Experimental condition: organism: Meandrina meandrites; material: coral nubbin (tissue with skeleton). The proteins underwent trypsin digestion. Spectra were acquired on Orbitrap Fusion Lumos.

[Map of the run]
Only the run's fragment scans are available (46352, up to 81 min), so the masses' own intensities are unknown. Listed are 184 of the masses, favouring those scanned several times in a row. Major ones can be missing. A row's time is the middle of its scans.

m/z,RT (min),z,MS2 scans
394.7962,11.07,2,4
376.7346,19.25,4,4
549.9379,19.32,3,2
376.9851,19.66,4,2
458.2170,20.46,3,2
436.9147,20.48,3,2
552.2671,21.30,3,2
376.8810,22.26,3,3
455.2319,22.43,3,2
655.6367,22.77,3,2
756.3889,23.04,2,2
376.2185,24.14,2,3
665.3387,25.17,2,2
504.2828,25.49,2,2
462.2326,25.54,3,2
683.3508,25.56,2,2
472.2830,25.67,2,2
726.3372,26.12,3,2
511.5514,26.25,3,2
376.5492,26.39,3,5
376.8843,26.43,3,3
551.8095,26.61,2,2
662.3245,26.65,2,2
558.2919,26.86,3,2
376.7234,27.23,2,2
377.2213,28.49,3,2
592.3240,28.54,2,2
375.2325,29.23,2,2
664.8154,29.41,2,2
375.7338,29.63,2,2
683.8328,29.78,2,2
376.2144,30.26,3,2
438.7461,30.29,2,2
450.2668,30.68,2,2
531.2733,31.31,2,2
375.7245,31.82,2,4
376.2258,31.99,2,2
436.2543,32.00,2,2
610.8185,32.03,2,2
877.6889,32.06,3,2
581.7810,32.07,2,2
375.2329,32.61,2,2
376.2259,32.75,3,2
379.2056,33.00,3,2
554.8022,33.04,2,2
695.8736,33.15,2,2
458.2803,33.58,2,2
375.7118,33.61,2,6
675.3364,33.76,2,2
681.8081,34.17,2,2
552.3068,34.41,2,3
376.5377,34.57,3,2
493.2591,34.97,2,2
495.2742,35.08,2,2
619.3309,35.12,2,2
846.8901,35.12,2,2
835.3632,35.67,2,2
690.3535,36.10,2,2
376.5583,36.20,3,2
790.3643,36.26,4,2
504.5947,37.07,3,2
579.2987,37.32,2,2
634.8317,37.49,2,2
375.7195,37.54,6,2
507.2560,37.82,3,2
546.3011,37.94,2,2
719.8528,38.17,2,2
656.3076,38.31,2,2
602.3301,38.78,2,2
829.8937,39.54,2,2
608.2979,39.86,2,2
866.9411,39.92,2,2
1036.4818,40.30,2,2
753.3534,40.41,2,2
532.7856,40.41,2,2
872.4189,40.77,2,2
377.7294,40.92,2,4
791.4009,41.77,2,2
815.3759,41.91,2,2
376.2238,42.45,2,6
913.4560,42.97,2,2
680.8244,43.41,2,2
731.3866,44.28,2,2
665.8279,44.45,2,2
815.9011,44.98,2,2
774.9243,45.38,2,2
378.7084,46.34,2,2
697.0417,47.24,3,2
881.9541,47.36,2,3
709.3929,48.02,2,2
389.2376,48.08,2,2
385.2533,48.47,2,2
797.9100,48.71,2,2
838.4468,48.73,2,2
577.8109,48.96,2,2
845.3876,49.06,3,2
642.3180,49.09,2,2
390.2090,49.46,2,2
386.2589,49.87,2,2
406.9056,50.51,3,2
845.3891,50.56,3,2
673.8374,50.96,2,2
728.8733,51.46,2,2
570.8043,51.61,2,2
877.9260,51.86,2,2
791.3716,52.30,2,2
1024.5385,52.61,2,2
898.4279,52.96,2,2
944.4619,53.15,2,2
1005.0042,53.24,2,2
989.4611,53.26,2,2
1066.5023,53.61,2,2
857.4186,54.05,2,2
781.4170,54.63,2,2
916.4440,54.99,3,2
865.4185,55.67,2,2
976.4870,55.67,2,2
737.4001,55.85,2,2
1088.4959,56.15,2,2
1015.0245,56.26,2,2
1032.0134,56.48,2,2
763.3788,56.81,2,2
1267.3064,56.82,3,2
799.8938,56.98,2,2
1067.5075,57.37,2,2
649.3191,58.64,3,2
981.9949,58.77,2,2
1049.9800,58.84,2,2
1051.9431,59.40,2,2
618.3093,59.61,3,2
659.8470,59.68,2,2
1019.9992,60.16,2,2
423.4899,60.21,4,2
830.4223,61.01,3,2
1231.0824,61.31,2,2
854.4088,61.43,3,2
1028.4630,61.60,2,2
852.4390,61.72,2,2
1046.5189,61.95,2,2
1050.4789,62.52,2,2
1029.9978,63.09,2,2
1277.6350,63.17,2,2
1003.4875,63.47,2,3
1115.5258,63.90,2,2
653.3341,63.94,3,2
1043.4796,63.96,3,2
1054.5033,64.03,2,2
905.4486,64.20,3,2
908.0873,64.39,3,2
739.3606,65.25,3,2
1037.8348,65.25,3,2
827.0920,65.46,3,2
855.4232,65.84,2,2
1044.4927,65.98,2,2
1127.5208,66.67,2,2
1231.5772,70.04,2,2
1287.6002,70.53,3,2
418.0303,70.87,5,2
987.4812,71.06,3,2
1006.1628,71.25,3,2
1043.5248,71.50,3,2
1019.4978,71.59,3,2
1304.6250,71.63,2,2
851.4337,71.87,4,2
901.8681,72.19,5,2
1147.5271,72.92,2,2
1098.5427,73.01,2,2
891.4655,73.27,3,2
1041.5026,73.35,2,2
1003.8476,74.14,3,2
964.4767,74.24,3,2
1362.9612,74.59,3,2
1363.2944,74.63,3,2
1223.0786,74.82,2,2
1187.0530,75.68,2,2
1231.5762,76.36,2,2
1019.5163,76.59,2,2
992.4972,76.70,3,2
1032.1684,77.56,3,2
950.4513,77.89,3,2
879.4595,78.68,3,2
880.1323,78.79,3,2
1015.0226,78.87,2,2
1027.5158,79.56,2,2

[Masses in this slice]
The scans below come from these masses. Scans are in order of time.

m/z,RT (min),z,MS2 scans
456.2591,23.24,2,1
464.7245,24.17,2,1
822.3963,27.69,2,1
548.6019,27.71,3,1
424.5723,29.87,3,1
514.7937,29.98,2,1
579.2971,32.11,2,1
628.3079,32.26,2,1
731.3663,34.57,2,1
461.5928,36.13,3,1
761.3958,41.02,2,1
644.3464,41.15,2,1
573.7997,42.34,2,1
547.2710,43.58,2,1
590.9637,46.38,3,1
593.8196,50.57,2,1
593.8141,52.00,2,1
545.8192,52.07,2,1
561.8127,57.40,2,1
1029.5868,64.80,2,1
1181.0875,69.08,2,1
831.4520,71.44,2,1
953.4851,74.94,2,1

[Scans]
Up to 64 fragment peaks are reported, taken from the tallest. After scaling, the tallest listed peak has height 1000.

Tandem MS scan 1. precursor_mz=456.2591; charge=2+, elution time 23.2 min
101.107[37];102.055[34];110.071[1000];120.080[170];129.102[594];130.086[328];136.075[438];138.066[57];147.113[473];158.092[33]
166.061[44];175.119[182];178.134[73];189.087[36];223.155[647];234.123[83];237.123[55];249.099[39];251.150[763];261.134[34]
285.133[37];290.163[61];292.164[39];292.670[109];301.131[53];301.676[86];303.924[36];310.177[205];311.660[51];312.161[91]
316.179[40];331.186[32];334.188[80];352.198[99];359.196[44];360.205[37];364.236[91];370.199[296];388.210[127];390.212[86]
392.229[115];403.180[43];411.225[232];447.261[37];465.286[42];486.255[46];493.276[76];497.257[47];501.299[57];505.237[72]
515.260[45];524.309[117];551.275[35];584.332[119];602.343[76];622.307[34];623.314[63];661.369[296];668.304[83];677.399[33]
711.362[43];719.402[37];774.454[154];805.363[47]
Putative IDs:
1. HLHITYK (confidence 0.99)
Annotation: 110.07 = imm. H, 251.15 = b2, 223.16 = a2, 129.10 = y1-H2O, 147.11 = y1, 136.08 = imm. Y, 130.09 = y1-NH3, 370.20 = b3-H2O, 661.37 = y5, 411.23 = y3, 310.18 = y2, 774.45 = y6, 388.21 = b3, 584.33 = b5-H2O, 524.31 = y4, 292.67 = b5-H2O++, 352.20 = HIT internal, 364.24 = LHI internal, 301.68 = b5++, 334.19 = HIT-H2O internal, 602.34 = b5, 501.30 = b4, 515.26 = HITY internal, 465.29 = LHIT internal, 292.16 = y2-H2O, 101.11 = imm. K, 331.19 = y5++

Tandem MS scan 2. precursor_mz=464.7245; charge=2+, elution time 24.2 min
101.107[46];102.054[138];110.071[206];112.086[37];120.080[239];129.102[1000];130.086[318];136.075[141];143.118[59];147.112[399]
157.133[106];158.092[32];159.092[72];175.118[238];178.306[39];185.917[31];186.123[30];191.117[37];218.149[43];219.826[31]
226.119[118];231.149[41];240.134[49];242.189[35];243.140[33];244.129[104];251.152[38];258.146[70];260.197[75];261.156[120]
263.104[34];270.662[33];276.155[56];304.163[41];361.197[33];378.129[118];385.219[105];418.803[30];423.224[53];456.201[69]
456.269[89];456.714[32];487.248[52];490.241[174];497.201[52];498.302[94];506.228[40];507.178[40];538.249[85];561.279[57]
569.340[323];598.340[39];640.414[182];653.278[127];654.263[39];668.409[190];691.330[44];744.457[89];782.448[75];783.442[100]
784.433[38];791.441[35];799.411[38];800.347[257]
Putative IDs:
1. KFDDFEK (confidence 0.99)
Annotation: 129.10 = y1-H2O, 147.11 = y1, 130.09 = y1-NH3, 800.35 = y6, 120.08 = imm. F, 102.05 = imm. E, 653.28 = y5, 378.13 = FDD internal, 538.25 = y4, 258.15 = y2-H2O, 276.16 = y2, 423.22 = y3, 101.11 = a1, 506.23 = b4

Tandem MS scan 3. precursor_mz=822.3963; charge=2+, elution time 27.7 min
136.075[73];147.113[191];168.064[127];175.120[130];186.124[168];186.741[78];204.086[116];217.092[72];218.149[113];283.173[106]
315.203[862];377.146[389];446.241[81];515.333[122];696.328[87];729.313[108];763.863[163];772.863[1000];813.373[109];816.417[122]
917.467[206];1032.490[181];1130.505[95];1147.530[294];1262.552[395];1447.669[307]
Putative IDs:
1. VPGKDDDTGEDLVQR (confidence 0.99)
Annotation: 772.86 = y14++, 1262.55 = y11, 1447.67 = y13, 1147.53 = y10, 917.47 = y8, 1032.49 = y9, 186.12 = GK internal, 763.86 = y14-H2O++, 175.12 = y1, 515.33 = y4, 816.42 = y7, 1130.51 = y10-NH3

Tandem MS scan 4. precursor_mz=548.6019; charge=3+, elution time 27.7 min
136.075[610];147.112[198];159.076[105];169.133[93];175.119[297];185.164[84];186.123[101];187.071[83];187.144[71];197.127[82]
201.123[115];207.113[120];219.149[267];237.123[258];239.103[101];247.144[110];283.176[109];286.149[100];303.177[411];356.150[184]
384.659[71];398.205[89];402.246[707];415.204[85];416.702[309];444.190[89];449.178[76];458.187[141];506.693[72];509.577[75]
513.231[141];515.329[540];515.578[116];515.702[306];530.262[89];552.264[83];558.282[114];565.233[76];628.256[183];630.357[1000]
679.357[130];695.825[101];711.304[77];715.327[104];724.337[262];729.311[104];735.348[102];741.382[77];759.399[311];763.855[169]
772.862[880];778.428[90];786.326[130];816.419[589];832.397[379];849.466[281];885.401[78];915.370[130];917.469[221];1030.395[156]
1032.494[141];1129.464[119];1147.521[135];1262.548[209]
The same neutral mass as scan 3, at another charge and at about the same time. Shared peaks include scan 3's y1, y4, y7, y8, y9, y10, y11 and y14++.
Putative IDs:
1. VPGKDDDTGEDLVQR (confidence 0.99)
Annotation: 630.36 = y5, 772.86 = y14++, 402.25 = y3, 816.42 = y7, 515.33 = y4, 303.18 = y2, 759.40 = y6, 175.12 = y1, 724.34 = y13++, 917.47 = y8, 1262.55 = y11, 628.26 = PGKDDD internal, 763.86 = y14-H2O++, 513.23 = PGKDD internal, 1032.49 = y9, 1147.52 = y10, 1129.46 = b11, 515.58 = y14+++, 283.18 = PGK internal, 159.08 = TG internal, 715.33 = y13-H2O++, 735.35 = b14++, 186.12 = GK internal, 695.83 = y12++, 286.15 = y2-NH3, 169.13 = a2, 398.21 = PGKD internal, 187.07 = GE internal, 197.13 = b2, 885.40 = b9, 741.38 = y6-H2O, 565.23 = b11++

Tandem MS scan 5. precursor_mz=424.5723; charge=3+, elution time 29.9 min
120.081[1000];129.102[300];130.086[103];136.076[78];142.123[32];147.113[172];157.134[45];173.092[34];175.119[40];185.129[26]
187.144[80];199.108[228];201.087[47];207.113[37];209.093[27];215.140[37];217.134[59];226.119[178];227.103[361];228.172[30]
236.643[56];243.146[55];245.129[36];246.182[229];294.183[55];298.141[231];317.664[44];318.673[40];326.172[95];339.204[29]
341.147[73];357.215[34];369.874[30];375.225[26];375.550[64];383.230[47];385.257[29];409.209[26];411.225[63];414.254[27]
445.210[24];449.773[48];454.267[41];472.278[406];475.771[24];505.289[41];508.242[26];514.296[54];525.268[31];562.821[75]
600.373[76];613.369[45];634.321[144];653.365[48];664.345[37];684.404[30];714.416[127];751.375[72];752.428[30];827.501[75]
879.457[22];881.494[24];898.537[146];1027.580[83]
Putative IDs:
1. FPEALNKPEVK (confidence 0.99)
Annotation: 120.08 = imm. F, 472.28 = y4, 227.10 = PE internal, 129.10 = y1-H2O, 298.14 = PEA internal, 246.18 = y2, 199.11 = PE-CO internal, 147.11 = y1, 898.54 = y8, 714.42 = y6, 130.09 = y1-NH3, 326.17 = PEV internal, 1027.58 = y9, 600.37 = y5, 562.82 = y10++, 827.50 = y7, 375.55 = y10+++, 411.23 = PEAL internal, 217.13 = a2, 236.64 = y4++, 243.15 = NK internal, 514.30 = y9++, 449.77 = y8++, 653.37 = PEALNK internal, 201.09 = EA internal, 157.13 = AL-CO internal, 454.27 = y4-H2O, 505.29 = y9-H2O++, 245.13 = b2, 173.09 = EA-CO internal, 357.22 = y3-H2O, 525.27 = PEALN internal, 228.17 = y2-H2O, 209.09 = PE-H2O internal, 414.25 = y7++, 185.13 = AL internal, 375.23 = y3, 445.21 = b4

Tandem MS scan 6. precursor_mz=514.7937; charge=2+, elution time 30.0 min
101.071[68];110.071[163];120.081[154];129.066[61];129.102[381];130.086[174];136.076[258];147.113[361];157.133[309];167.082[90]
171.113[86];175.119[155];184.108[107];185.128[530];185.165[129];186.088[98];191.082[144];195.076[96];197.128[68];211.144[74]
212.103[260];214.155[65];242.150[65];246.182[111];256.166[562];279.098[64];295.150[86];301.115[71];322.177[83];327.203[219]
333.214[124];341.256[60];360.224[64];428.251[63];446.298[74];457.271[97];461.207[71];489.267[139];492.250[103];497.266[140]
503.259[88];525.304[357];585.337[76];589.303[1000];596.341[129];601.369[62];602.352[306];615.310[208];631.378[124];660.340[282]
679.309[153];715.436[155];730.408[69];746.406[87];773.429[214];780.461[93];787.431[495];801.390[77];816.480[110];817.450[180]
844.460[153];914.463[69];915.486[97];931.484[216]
Putative IDs:
1. IAALAPPTM[Oxidation]K (confidence 0.98)
Annotation: 589.30 = y5, 256.17 = b3, 185.13 = b2, 129.10 = y1-H2O, 147.11 = y1, 525.30 = y5-CH4SO, 157.13 = a2, 660.34 = y6, 327.20 = AALA internal, 773.43 = y7, 130.09 = y1-NH3, 844.46 = y8, 596.34 = y6-CH4SO, 492.25 = y4, 780.46 = y8-CH4SO, 428.25 = y4-CH4SO

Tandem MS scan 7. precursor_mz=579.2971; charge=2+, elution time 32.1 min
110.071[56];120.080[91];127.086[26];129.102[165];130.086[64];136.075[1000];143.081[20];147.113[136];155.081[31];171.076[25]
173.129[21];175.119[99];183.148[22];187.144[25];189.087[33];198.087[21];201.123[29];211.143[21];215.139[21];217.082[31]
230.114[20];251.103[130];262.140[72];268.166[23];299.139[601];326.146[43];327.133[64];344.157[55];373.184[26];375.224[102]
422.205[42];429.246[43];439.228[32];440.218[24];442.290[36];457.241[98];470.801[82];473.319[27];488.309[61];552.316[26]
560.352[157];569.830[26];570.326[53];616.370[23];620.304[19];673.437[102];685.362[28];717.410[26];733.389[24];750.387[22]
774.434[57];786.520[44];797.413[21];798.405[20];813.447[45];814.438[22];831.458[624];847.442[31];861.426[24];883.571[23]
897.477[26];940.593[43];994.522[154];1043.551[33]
Putative IDs:
1. YYGGTQIIDK (confidence 0.99)
Annotation: 136.08 = imm. Y, 831.46 = y8, 299.14 = a2, 129.10 = y1-H2O, 994.52 = y9, 147.11 = y1, 375.22 = y3, 262.14 = y2, 130.09 = y1-NH3, 327.13 = b2, 488.31 = y4, 774.43 = y7, 344.16 = GGTQ internal, 813.45 = y8-H2O, 717.41 = y6, 616.37 = y5, 814.44 = y8-NH3, 230.11 = TQ internal

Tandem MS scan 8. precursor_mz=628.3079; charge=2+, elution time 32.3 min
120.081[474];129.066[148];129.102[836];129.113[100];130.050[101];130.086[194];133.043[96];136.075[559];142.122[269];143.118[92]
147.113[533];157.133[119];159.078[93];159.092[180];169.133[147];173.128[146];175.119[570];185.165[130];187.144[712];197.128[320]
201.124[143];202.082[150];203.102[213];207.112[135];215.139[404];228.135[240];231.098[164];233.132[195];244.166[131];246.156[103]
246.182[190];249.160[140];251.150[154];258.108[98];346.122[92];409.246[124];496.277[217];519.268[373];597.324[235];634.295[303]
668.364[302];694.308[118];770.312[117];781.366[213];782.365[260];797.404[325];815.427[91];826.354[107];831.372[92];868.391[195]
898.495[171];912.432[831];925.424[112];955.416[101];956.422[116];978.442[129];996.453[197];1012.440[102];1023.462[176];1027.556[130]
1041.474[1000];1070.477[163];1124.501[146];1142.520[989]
Putative IDs:
1. ITEDEATSYVK (confidence 0.99)
Annotation: 1041.47 = y9, 1142.52 = y10, 129.10 = y1-H2O, 912.43 = y8, 187.14 = a2, 136.08 = imm. Y, 147.11 = y1, 215.14 = b2, 797.40 = y7, 197.13 = b2-H2O, 668.36 = y6, 597.32 = y5, 496.28 = y4, 203.10 = TE-CO internal, 130.09 = y1-NH3, 246.18 = y2, 1023.46 = y9-H2O, 231.10 = TE internal, 409.25 = y3, 346.12 = TED internal

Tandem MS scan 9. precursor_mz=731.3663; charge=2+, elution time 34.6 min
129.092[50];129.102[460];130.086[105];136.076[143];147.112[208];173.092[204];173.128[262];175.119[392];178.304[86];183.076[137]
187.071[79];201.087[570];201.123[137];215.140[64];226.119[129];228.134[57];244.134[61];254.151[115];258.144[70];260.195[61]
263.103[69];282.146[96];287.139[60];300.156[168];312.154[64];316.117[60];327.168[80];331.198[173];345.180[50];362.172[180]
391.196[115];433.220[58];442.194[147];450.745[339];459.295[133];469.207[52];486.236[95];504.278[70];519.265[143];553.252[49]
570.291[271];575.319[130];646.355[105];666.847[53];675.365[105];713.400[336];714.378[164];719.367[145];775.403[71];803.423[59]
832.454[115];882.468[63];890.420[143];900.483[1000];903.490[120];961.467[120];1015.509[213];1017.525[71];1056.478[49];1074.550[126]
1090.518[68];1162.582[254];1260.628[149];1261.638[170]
Putative IDs:
1. EAVFDPQTDKPSK (confidence 0.99)
Annotation: 900.48 = y8, 201.09 = b2, 129.10 = y1-H2O, 450.75 = y8++, 570.29 = PQTDK internal, 1162.58 = y10, 1015.51 = y9, 147.11 = y1, 173.09 = a2, 362.17 = VFD internal, 331.20 = y3, 1261.64 = y11, 300.16 = b3, 442.19 = DPQT internal, 183.08 = b2-H2O, 459.30 = y4, 226.12 = PQ internal, 675.37 = y6, 130.09 = y1-NH3, 282.15 = b3-H2O, 327.17 = PQT internal, 263.10 = FD internal, 882.47 = y8-H2O, 803.42 = y7, 666.85 = y12++, 345.18 = TDK internal

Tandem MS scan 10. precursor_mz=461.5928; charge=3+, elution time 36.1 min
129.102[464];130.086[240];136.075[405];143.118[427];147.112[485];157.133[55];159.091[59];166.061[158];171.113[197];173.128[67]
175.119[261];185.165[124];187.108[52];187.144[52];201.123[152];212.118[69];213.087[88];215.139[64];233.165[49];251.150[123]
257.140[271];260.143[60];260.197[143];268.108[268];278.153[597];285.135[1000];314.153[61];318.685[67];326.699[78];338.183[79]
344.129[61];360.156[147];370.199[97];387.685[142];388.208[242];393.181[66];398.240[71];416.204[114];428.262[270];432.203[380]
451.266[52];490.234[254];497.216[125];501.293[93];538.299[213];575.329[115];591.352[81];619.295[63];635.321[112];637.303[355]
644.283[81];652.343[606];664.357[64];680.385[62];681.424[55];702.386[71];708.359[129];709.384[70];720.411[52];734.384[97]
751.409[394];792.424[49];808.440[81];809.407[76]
Putative IDs:
1. LHHLYQMTVIK (confidence 0.99)
Annotation: 147.11 = y1, 129.10 = y1-H2O, 136.08 = imm. Y, 388.21 = b3, 130.09 = y1-NH3, 260.20 = y2, 251.15 = b2, 370.20 = b3-H2O, 501.29 = b4, 591.35 = y5, 702.39 = y6-NH3, 664.36 = b5, 792.42 = b6

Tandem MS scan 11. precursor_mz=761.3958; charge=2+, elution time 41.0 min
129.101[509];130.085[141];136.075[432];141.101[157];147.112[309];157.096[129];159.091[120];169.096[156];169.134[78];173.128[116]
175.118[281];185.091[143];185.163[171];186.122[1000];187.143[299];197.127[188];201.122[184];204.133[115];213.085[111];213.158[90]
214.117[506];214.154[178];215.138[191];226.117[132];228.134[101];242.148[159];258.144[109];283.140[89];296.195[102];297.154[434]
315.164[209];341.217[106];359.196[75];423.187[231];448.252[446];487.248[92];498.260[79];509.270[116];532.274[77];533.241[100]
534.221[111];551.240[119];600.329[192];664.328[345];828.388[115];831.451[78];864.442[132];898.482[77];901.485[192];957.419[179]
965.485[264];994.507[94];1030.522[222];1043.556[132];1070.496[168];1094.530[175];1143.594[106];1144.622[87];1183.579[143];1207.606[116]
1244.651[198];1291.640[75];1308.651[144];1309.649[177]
Putative IDs:
1. NVTLETTVLQM[Oxidation]EK (confidence 0.99)
Annotation: 186.12 = a2, 129.10 = y1-H2O, 214.12 = b2, 297.15 = b3-H2O, 664.33 = y5, 147.11 = y1, 965.49 = y8, 423.19 = y3, 315.16 = b3, 901.49 = y8-CH4SO, 600.33 = y5-CH4SO, 1309.65 = y11 iso1, 1094.53 = y9, 1308.65 = y11, 130.09 = y1-NH3, 864.44 = y7, 551.24 = y4, 1207.61 = y10, 534.22 = y4-NH3, 258.14 = y2-H2O, 341.22 = VLQ internal, 533.24 = y4-H2O, 487.25 = y4-CH4SO, 1291.64 = y11-NH3

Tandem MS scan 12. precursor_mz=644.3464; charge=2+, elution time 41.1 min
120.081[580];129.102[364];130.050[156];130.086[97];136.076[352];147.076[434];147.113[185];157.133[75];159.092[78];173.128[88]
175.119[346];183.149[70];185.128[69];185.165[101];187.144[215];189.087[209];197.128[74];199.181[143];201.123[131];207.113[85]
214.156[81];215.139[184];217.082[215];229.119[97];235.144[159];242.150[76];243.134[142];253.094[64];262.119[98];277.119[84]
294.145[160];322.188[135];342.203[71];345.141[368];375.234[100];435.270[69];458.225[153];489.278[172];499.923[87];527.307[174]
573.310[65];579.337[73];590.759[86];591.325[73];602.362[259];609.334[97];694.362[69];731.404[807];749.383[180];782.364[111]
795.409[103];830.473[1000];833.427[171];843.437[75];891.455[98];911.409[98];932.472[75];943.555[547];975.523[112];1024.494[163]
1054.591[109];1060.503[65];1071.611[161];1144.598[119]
Putative IDs:
1. SEQLVEINSLR (confidence 0.90)
Annotation: 830.47 = y7, 731.40 = y6, 943.56 = y8, 345.14 = b3, 175.12 = y1, 602.36 = y5, 217.08 = b2, 189.09 = a2, 215.14 = EI-CO internal, 527.31 = y9-H2O++, 489.28 = y4, 1071.61 = y9, 458.23 = b4, 243.13 = EI internal, 201.12 = SL internal, 1054.59 = y9-NH3, 375.23 = y3, 229.12 = VE internal, 173.13 = SL-CO internal, 214.16 = QL-CO internal, 242.15 = QL internal, 342.20 = LVE internal

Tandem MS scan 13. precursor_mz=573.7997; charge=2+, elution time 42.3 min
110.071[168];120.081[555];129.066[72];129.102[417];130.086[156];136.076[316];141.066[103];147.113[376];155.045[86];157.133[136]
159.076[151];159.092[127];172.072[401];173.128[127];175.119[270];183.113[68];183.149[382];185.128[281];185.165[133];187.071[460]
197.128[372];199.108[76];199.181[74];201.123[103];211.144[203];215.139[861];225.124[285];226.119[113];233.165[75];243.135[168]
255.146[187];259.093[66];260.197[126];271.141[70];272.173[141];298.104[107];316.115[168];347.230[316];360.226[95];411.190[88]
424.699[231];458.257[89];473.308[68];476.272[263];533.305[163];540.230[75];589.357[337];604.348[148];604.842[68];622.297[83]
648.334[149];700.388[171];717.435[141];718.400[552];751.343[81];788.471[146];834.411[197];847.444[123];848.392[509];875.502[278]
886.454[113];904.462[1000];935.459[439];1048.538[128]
Putative IDs:
1. ELGEELESLK (confidence 0.99)
Annotation: 904.46 = y8, 215.14 = a2, 718.40 = y6, 129.10 = y1-H2O, 147.11 = y1, 589.36 = y5, 347.23 = y3, 225.12 = b2-H2O, 476.27 = y4, 700.39 = y6-H2O, 243.14 = b2, 316.12 = GEE internal, 130.09 = y1-NH3, 260.20 = y2, 847.44 = y7, 886.45 = y8-H2O, 298.10 = GEE-H2O internal, 458.26 = y4-H2O, 411.19 = b4-H2O, 540.23 = b5-H2O

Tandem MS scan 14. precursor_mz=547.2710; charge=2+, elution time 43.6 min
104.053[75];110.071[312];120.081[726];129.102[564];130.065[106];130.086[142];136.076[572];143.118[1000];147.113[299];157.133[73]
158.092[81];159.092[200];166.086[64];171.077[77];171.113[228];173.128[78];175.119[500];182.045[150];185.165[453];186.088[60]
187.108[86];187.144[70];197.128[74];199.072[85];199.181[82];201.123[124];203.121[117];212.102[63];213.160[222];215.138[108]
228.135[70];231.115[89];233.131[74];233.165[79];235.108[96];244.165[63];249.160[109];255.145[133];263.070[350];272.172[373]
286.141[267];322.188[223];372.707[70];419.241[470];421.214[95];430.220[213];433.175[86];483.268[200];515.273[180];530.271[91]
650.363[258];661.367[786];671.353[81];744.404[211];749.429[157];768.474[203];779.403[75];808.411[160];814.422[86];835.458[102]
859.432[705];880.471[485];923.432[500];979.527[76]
Putative IDs:
1. GIDM[Oxidation]IEFPR (confidence 0.99)
Annotation: 143.12 = a2, 661.37 = y5, 120.08 = imm. F, 859.43 = y7-CH4SO, 923.43 = y7, 175.12 = y1, 419.24 = y3, 272.17 = y2, 286.14 = b3, 171.11 = b2, 744.40 = y6-CH4SO, 515.27 = precursor-CH4SO++, 808.41 = y6, 255.15 = y2-NH3, 530.27 = y4-H2O, 433.18 = b4, 158.09 = y1-NH3, 104.05 = imm. M

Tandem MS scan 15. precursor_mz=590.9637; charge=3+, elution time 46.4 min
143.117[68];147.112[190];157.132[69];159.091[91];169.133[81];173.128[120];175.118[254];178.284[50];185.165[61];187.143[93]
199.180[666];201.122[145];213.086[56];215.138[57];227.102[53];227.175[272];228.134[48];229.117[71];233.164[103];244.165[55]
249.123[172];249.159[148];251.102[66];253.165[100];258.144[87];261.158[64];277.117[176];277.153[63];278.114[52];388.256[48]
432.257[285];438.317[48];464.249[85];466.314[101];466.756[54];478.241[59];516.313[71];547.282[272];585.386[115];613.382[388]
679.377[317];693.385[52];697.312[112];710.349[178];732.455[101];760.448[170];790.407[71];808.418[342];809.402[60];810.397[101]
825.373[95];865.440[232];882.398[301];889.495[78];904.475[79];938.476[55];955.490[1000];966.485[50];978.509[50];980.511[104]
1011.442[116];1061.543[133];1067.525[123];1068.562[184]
Putative IDs:
1. IRPVFFEGDYDGSIR (confidence 0.99)
Annotation: 613.38 = b5, 882.40 = y8, 432.26 = y4, 547.28 = y5, 175.12 = y1, 710.35 = y6, 760.45 = b6, 1061.54 = b9, 1011.44 = y9, 585.39 = a5, 466.31 = b4, 732.46 = a6, 253.17 = b2-NH3, 825.37 = y7, 258.14 = GSI internal, 889.50 = b7, 438.32 = a4

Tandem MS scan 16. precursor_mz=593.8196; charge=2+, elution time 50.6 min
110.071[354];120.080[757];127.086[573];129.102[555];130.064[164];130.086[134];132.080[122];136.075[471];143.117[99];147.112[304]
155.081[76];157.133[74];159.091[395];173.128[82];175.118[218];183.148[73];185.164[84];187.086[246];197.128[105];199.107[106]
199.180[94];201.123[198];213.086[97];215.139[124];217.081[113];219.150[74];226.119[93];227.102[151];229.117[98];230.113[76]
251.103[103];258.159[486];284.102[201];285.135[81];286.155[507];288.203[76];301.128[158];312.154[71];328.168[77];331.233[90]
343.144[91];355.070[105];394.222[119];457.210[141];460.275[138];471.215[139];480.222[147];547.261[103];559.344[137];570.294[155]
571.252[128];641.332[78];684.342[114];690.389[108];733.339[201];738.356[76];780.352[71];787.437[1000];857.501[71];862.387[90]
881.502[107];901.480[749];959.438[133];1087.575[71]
Putative IDs:
1. VWNPMVELAK (confidence 0.99)
Annotation: 787.44 = y7, 901.48 = y8, 129.10 = y1-H2O, 286.16 = b2, 258.16 = a2, 159.09 = imm. W, 147.11 = y1, 201.12 = y2-NH3, 570.29 = PMVEL internal, 480.22 = b4-NH3, 457.21 = PMVE internal, 460.28 = y4, 559.34 = y5, 130.09 = y1-NH3, 394.22 = y7++, 690.39 = y6, 343.14 = NPM internal, 331.23 = y3, 641.33 = PMVELA internal, 328.17 = PMV internal

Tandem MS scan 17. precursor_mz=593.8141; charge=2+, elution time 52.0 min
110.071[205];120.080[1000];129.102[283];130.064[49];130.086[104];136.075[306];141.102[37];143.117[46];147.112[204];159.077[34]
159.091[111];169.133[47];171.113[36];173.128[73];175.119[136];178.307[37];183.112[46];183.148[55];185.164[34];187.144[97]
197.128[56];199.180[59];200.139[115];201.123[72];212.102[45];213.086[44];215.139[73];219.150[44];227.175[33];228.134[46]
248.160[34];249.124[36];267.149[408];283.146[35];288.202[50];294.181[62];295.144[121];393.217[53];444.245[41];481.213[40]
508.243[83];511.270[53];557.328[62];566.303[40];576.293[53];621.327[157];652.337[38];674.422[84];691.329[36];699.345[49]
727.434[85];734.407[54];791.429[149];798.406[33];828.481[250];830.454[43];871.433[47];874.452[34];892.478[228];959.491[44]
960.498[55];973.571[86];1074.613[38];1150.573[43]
Putative IDs:
1. FFTGILDM[Oxidation]VK (confidence 0.99)
Annotation: 120.08 = imm. F, 267.15 = a2, 129.10 = y1-H2O, 828.48 = y8-CH4SO, 892.48 = y8, 147.11 = y1, 621.33 = y5, 791.43 = y7, 295.14 = b2, 130.09 = y1-NH3, 727.43 = y7-CH4SO, 508.24 = y4, 557.33 = y5-CH4SO, 199.18 = IL-CO internal, 734.41 = y6, 393.22 = y3, 511.27 = y9-H2O++, 143.12 = GI-CO internal, 444.25 = y4-CH4SO, 566.30 = b5, 249.12 = FT internal, 171.11 = GI internal, 159.08 = TG internal, 227.18 = IL internal

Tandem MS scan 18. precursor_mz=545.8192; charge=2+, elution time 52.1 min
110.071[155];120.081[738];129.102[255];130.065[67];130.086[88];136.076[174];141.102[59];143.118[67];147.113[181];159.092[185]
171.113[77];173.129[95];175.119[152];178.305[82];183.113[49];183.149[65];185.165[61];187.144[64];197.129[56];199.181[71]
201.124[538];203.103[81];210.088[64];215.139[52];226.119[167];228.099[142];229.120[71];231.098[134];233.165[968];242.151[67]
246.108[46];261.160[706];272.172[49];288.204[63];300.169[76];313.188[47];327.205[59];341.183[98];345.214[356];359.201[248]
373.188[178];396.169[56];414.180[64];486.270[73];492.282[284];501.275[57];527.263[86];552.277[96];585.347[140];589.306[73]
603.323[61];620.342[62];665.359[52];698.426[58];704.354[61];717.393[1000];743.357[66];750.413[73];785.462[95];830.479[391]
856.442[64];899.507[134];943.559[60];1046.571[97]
Putative IDs:
1. FLLPQFPTK (confidence 0.98)
Annotation: 717.39 = y6, 233.17 = a2, 120.08 = imm. F, 261.16 = b2, 830.48 = y7, 345.21 = y3, 492.28 = y4, 129.10 = y1-H2O, 359.20 = y6++, 147.11 = y1, 373.19 = PQF internal, 226.12 = PQ internal, 130.09 = y1-NH3, 486.27 = LPQF internal, 620.34 = y5, 943.56 = y8, 327.21 = y3-H2O
Probably co-isolated: DLTEMFNSLGRPQK (3+, m/z 545.95): 229.12 = b2, 585.35 = y5, 785.46 = y7, 899.51 = y8, 1046.57 = y9

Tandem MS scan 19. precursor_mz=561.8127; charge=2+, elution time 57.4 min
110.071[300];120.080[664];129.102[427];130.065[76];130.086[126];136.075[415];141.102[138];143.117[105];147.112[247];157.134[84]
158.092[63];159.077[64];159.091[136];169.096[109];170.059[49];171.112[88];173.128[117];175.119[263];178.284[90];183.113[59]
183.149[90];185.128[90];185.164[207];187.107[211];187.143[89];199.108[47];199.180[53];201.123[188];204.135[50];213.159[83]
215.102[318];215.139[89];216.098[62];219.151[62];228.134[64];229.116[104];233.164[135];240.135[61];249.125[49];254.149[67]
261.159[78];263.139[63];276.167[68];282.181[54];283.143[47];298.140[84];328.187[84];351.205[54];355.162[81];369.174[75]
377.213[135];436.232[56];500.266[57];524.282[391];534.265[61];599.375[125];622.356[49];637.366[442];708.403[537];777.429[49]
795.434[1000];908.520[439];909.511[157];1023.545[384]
Putative IDs:
1. VDLSALFTTR (confidence 0.99)
Annotation: 795.43 = y7, 120.08 = imm. F, 708.40 = y6, 637.37 = y5, 908.52 = y8, 524.28 = y4, 1023.55 = y9, 215.10 = b2, 175.12 = y1, 187.11 = a2, 201.12 = LS internal, 377.21 = y3, 233.16 = LF-CO internal, 173.13 = LS-CO internal, 229.12 = DL internal, 185.13 = AL internal, 157.13 = AL-CO internal, 328.19 = b3, 261.16 = LF internal, 276.17 = y2, 159.08 = SA internal, 158.09 = y1-NH3, 183.11 = LS-H2O internal, 777.43 = y7-H2O, 249.13 = FT internal

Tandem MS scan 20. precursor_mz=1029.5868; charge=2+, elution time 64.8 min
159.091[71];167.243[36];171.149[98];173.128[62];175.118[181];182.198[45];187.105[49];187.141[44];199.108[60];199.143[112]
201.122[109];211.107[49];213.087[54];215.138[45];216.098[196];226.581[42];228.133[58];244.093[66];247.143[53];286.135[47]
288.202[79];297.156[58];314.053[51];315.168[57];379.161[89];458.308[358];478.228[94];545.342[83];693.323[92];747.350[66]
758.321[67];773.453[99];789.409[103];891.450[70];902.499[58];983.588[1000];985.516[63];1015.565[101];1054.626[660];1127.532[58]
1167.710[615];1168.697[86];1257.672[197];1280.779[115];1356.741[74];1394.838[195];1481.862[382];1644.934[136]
Putative IDs:
1. VVSQYSNLLAPITVDAVLR (confidence 0.99)
Annotation: 983.59 = y9, 1054.63 = y10, 1167.71 = y11, 1481.86 = y14, 458.31 = y4, 216.10 = SQ internal, 1394.84 = y13, 175.12 = y1, 1644.93 = y15, 1280.78 = y12, 199.14 = b2, 201.12 = TV internal, 773.45 = y7, 171.15 = a2, 478.23 = VSQY internal, 379.16 = SQY internal, 288.20 = y2, 891.45 = b8, 173.13 = TV-CO internal, 228.13 = NL internal, 297.16 = VSQ-H2O internal, 315.17 = VSQ internal, 215.14 = IT internal

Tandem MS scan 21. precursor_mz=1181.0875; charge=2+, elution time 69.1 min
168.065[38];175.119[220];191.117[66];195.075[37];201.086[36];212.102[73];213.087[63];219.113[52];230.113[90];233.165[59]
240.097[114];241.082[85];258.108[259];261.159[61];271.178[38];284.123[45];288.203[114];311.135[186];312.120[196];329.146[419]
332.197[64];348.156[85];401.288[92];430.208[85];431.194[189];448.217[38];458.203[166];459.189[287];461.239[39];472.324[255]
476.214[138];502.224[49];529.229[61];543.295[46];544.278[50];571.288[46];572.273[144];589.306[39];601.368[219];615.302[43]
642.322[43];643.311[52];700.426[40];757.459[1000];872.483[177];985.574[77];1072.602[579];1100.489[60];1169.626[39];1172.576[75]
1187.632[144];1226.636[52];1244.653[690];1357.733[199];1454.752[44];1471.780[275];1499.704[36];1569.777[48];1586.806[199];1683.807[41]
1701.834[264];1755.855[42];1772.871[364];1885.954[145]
Putative IDs:
1. QEAFLADDNLGDSLDGVEALIR (confidence 0.99)
Annotation: 757.46 = y7, 1244.65 = y12, 1072.60 = y10, 329.15 = b3, 1772.87 = y17, 459.19 = b4-NH3, 1471.78 = y14, 1701.83 = y16, 258.11 = b2, 472.32 = y4, 175.12 = y1, 601.37 = y5, 1357.73 = y13, 1586.81 = y15, 312.12 = b3-NH3, 311.14 = b3-H2O, 872.48 = y8, 458.20 = b4-H2O, 1885.95 = y18, 572.27 = b5-NH3, 1187.63 = y11, 476.21 = b4, 240.10 = b2-H2O, 288.20 = y2, 401.29 = y3, 230.11 = a2, 348.16 = EAF internal, 241.08 = b2-NH3, 985.57 = y9, 1172.58 = precursor-NH3++, 191.12 = AF-CO internal, 332.20 = AFL internal, 261.16 = FL internal, 1100.49 = b10-NH3, 233.17 = FL-CO internal, 219.11 = AF internal, 1226.64 = y12-H2O, 643.31 = b6-NH3, 1569.78 = y15-NH3, 571.29 = b5-H2O, 1454.75 = y14-NH3, 642.32 = b6-H2O, 1755.86 = y17-NH3, 1683.81 = y16-H2O, 589.31 = b5, 1169.63 = y11-H2O, 461.24 = EAFL internal, 448.22 = a4, 271.18 = y2-NH3, 201.09 = EA internal

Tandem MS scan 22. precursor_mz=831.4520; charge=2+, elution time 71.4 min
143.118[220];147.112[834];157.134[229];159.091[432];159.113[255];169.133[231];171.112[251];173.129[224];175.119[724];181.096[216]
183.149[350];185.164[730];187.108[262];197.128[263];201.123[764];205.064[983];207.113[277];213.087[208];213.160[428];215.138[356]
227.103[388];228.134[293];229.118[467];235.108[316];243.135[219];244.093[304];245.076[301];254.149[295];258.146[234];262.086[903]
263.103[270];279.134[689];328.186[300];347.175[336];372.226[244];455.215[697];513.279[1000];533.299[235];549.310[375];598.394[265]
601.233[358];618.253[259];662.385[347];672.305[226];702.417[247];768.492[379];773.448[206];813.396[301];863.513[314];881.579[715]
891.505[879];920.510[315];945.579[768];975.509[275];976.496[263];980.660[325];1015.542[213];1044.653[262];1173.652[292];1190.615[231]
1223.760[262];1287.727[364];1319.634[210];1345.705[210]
Putative IDs:
1. M[Oxidation]GGLNEVLAVLLM[Oxidation]AAK (confidence 0.99)
Annotation: 205.06 = b2, 262.09 = b3, 147.11 = y1, 945.58 = y9, 201.12 = y2-NH3, 881.58 = y9-CH4SO, 768.49 = y8-CH4SO, 549.31 = y5, 1287.73 = y12, 601.23 = b6-NH3, 662.39 = y6, 813.40 = b8-NH3, 228.13 = GGL internal, 598.39 = y6-CH4SO, 1044.65 = y10, 618.25 = b6, 372.23 = y4-CH4SO

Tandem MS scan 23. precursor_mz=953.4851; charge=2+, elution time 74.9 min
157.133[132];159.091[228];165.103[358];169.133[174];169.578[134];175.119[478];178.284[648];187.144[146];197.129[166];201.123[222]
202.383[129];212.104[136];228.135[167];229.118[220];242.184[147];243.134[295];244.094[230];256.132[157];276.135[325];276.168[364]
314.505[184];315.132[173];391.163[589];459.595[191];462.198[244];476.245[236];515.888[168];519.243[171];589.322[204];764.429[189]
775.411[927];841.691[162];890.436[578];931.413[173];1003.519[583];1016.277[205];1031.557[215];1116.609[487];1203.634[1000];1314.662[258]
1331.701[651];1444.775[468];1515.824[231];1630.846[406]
Putative IDs:
1. FQDALQSLLDWLAE[Methyl]SR (confidence 0.55)
Annotation: 1203.63 = y10, 775.41 = y6, 1331.70 = y11, 391.16 = b3, 1003.52 = y8, 890.44 = y7, 1116.61 = y9, 175.12 = y1, 1444.78 = y12, 1630.85 = y14, 276.14 = b2, 1314.66 = y11-NH3, 462.20 = b4, 476.25 = y4, 1515.82 = y13, 244.09 = QD internal, 159.09 = imm. W, 201.12 = SL internal, 229.12 = LD internal, 589.32 = y5, 315.13 = QDA internal

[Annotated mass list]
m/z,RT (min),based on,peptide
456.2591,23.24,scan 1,HLHITYK
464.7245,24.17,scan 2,KFDDFEK
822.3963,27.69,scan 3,VPGKDDDTGEDLVQR
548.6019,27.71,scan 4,VPGKDDDTGEDLVQR
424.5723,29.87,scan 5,FPEALNKPEVK
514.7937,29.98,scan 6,IAALAPPTM[Oxidation]K
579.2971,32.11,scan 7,YYGGTQIIDK
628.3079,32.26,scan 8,ITEDEATSYVK
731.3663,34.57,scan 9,EAVFDPQTDKPSK
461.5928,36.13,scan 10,LHHLYQMTVIK
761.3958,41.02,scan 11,NVTLETTVLQM[Oxidation]EK
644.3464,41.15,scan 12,SEQLVEINSLR
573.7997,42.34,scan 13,ELGEELESLK
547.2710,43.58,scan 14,GIDM[Oxidation]IEFPR
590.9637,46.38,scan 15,IRPVFFEGDYDGSIR
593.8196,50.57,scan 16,VWNPMVELAK
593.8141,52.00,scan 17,FFTGILDM[Oxidation]VK
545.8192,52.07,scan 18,FLLPQFPTK
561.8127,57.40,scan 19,VDLSALFTTR
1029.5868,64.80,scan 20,VVSQYSNLLAPITVDAVLR
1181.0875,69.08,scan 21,QEAFLADDNLGDSLDGVEALIR
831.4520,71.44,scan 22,M[Oxidation]GGLNEVLAVLLM[Oxidation]AAK
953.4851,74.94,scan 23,FQDALQSLLDWLAE[Methyl]SR (uncertain)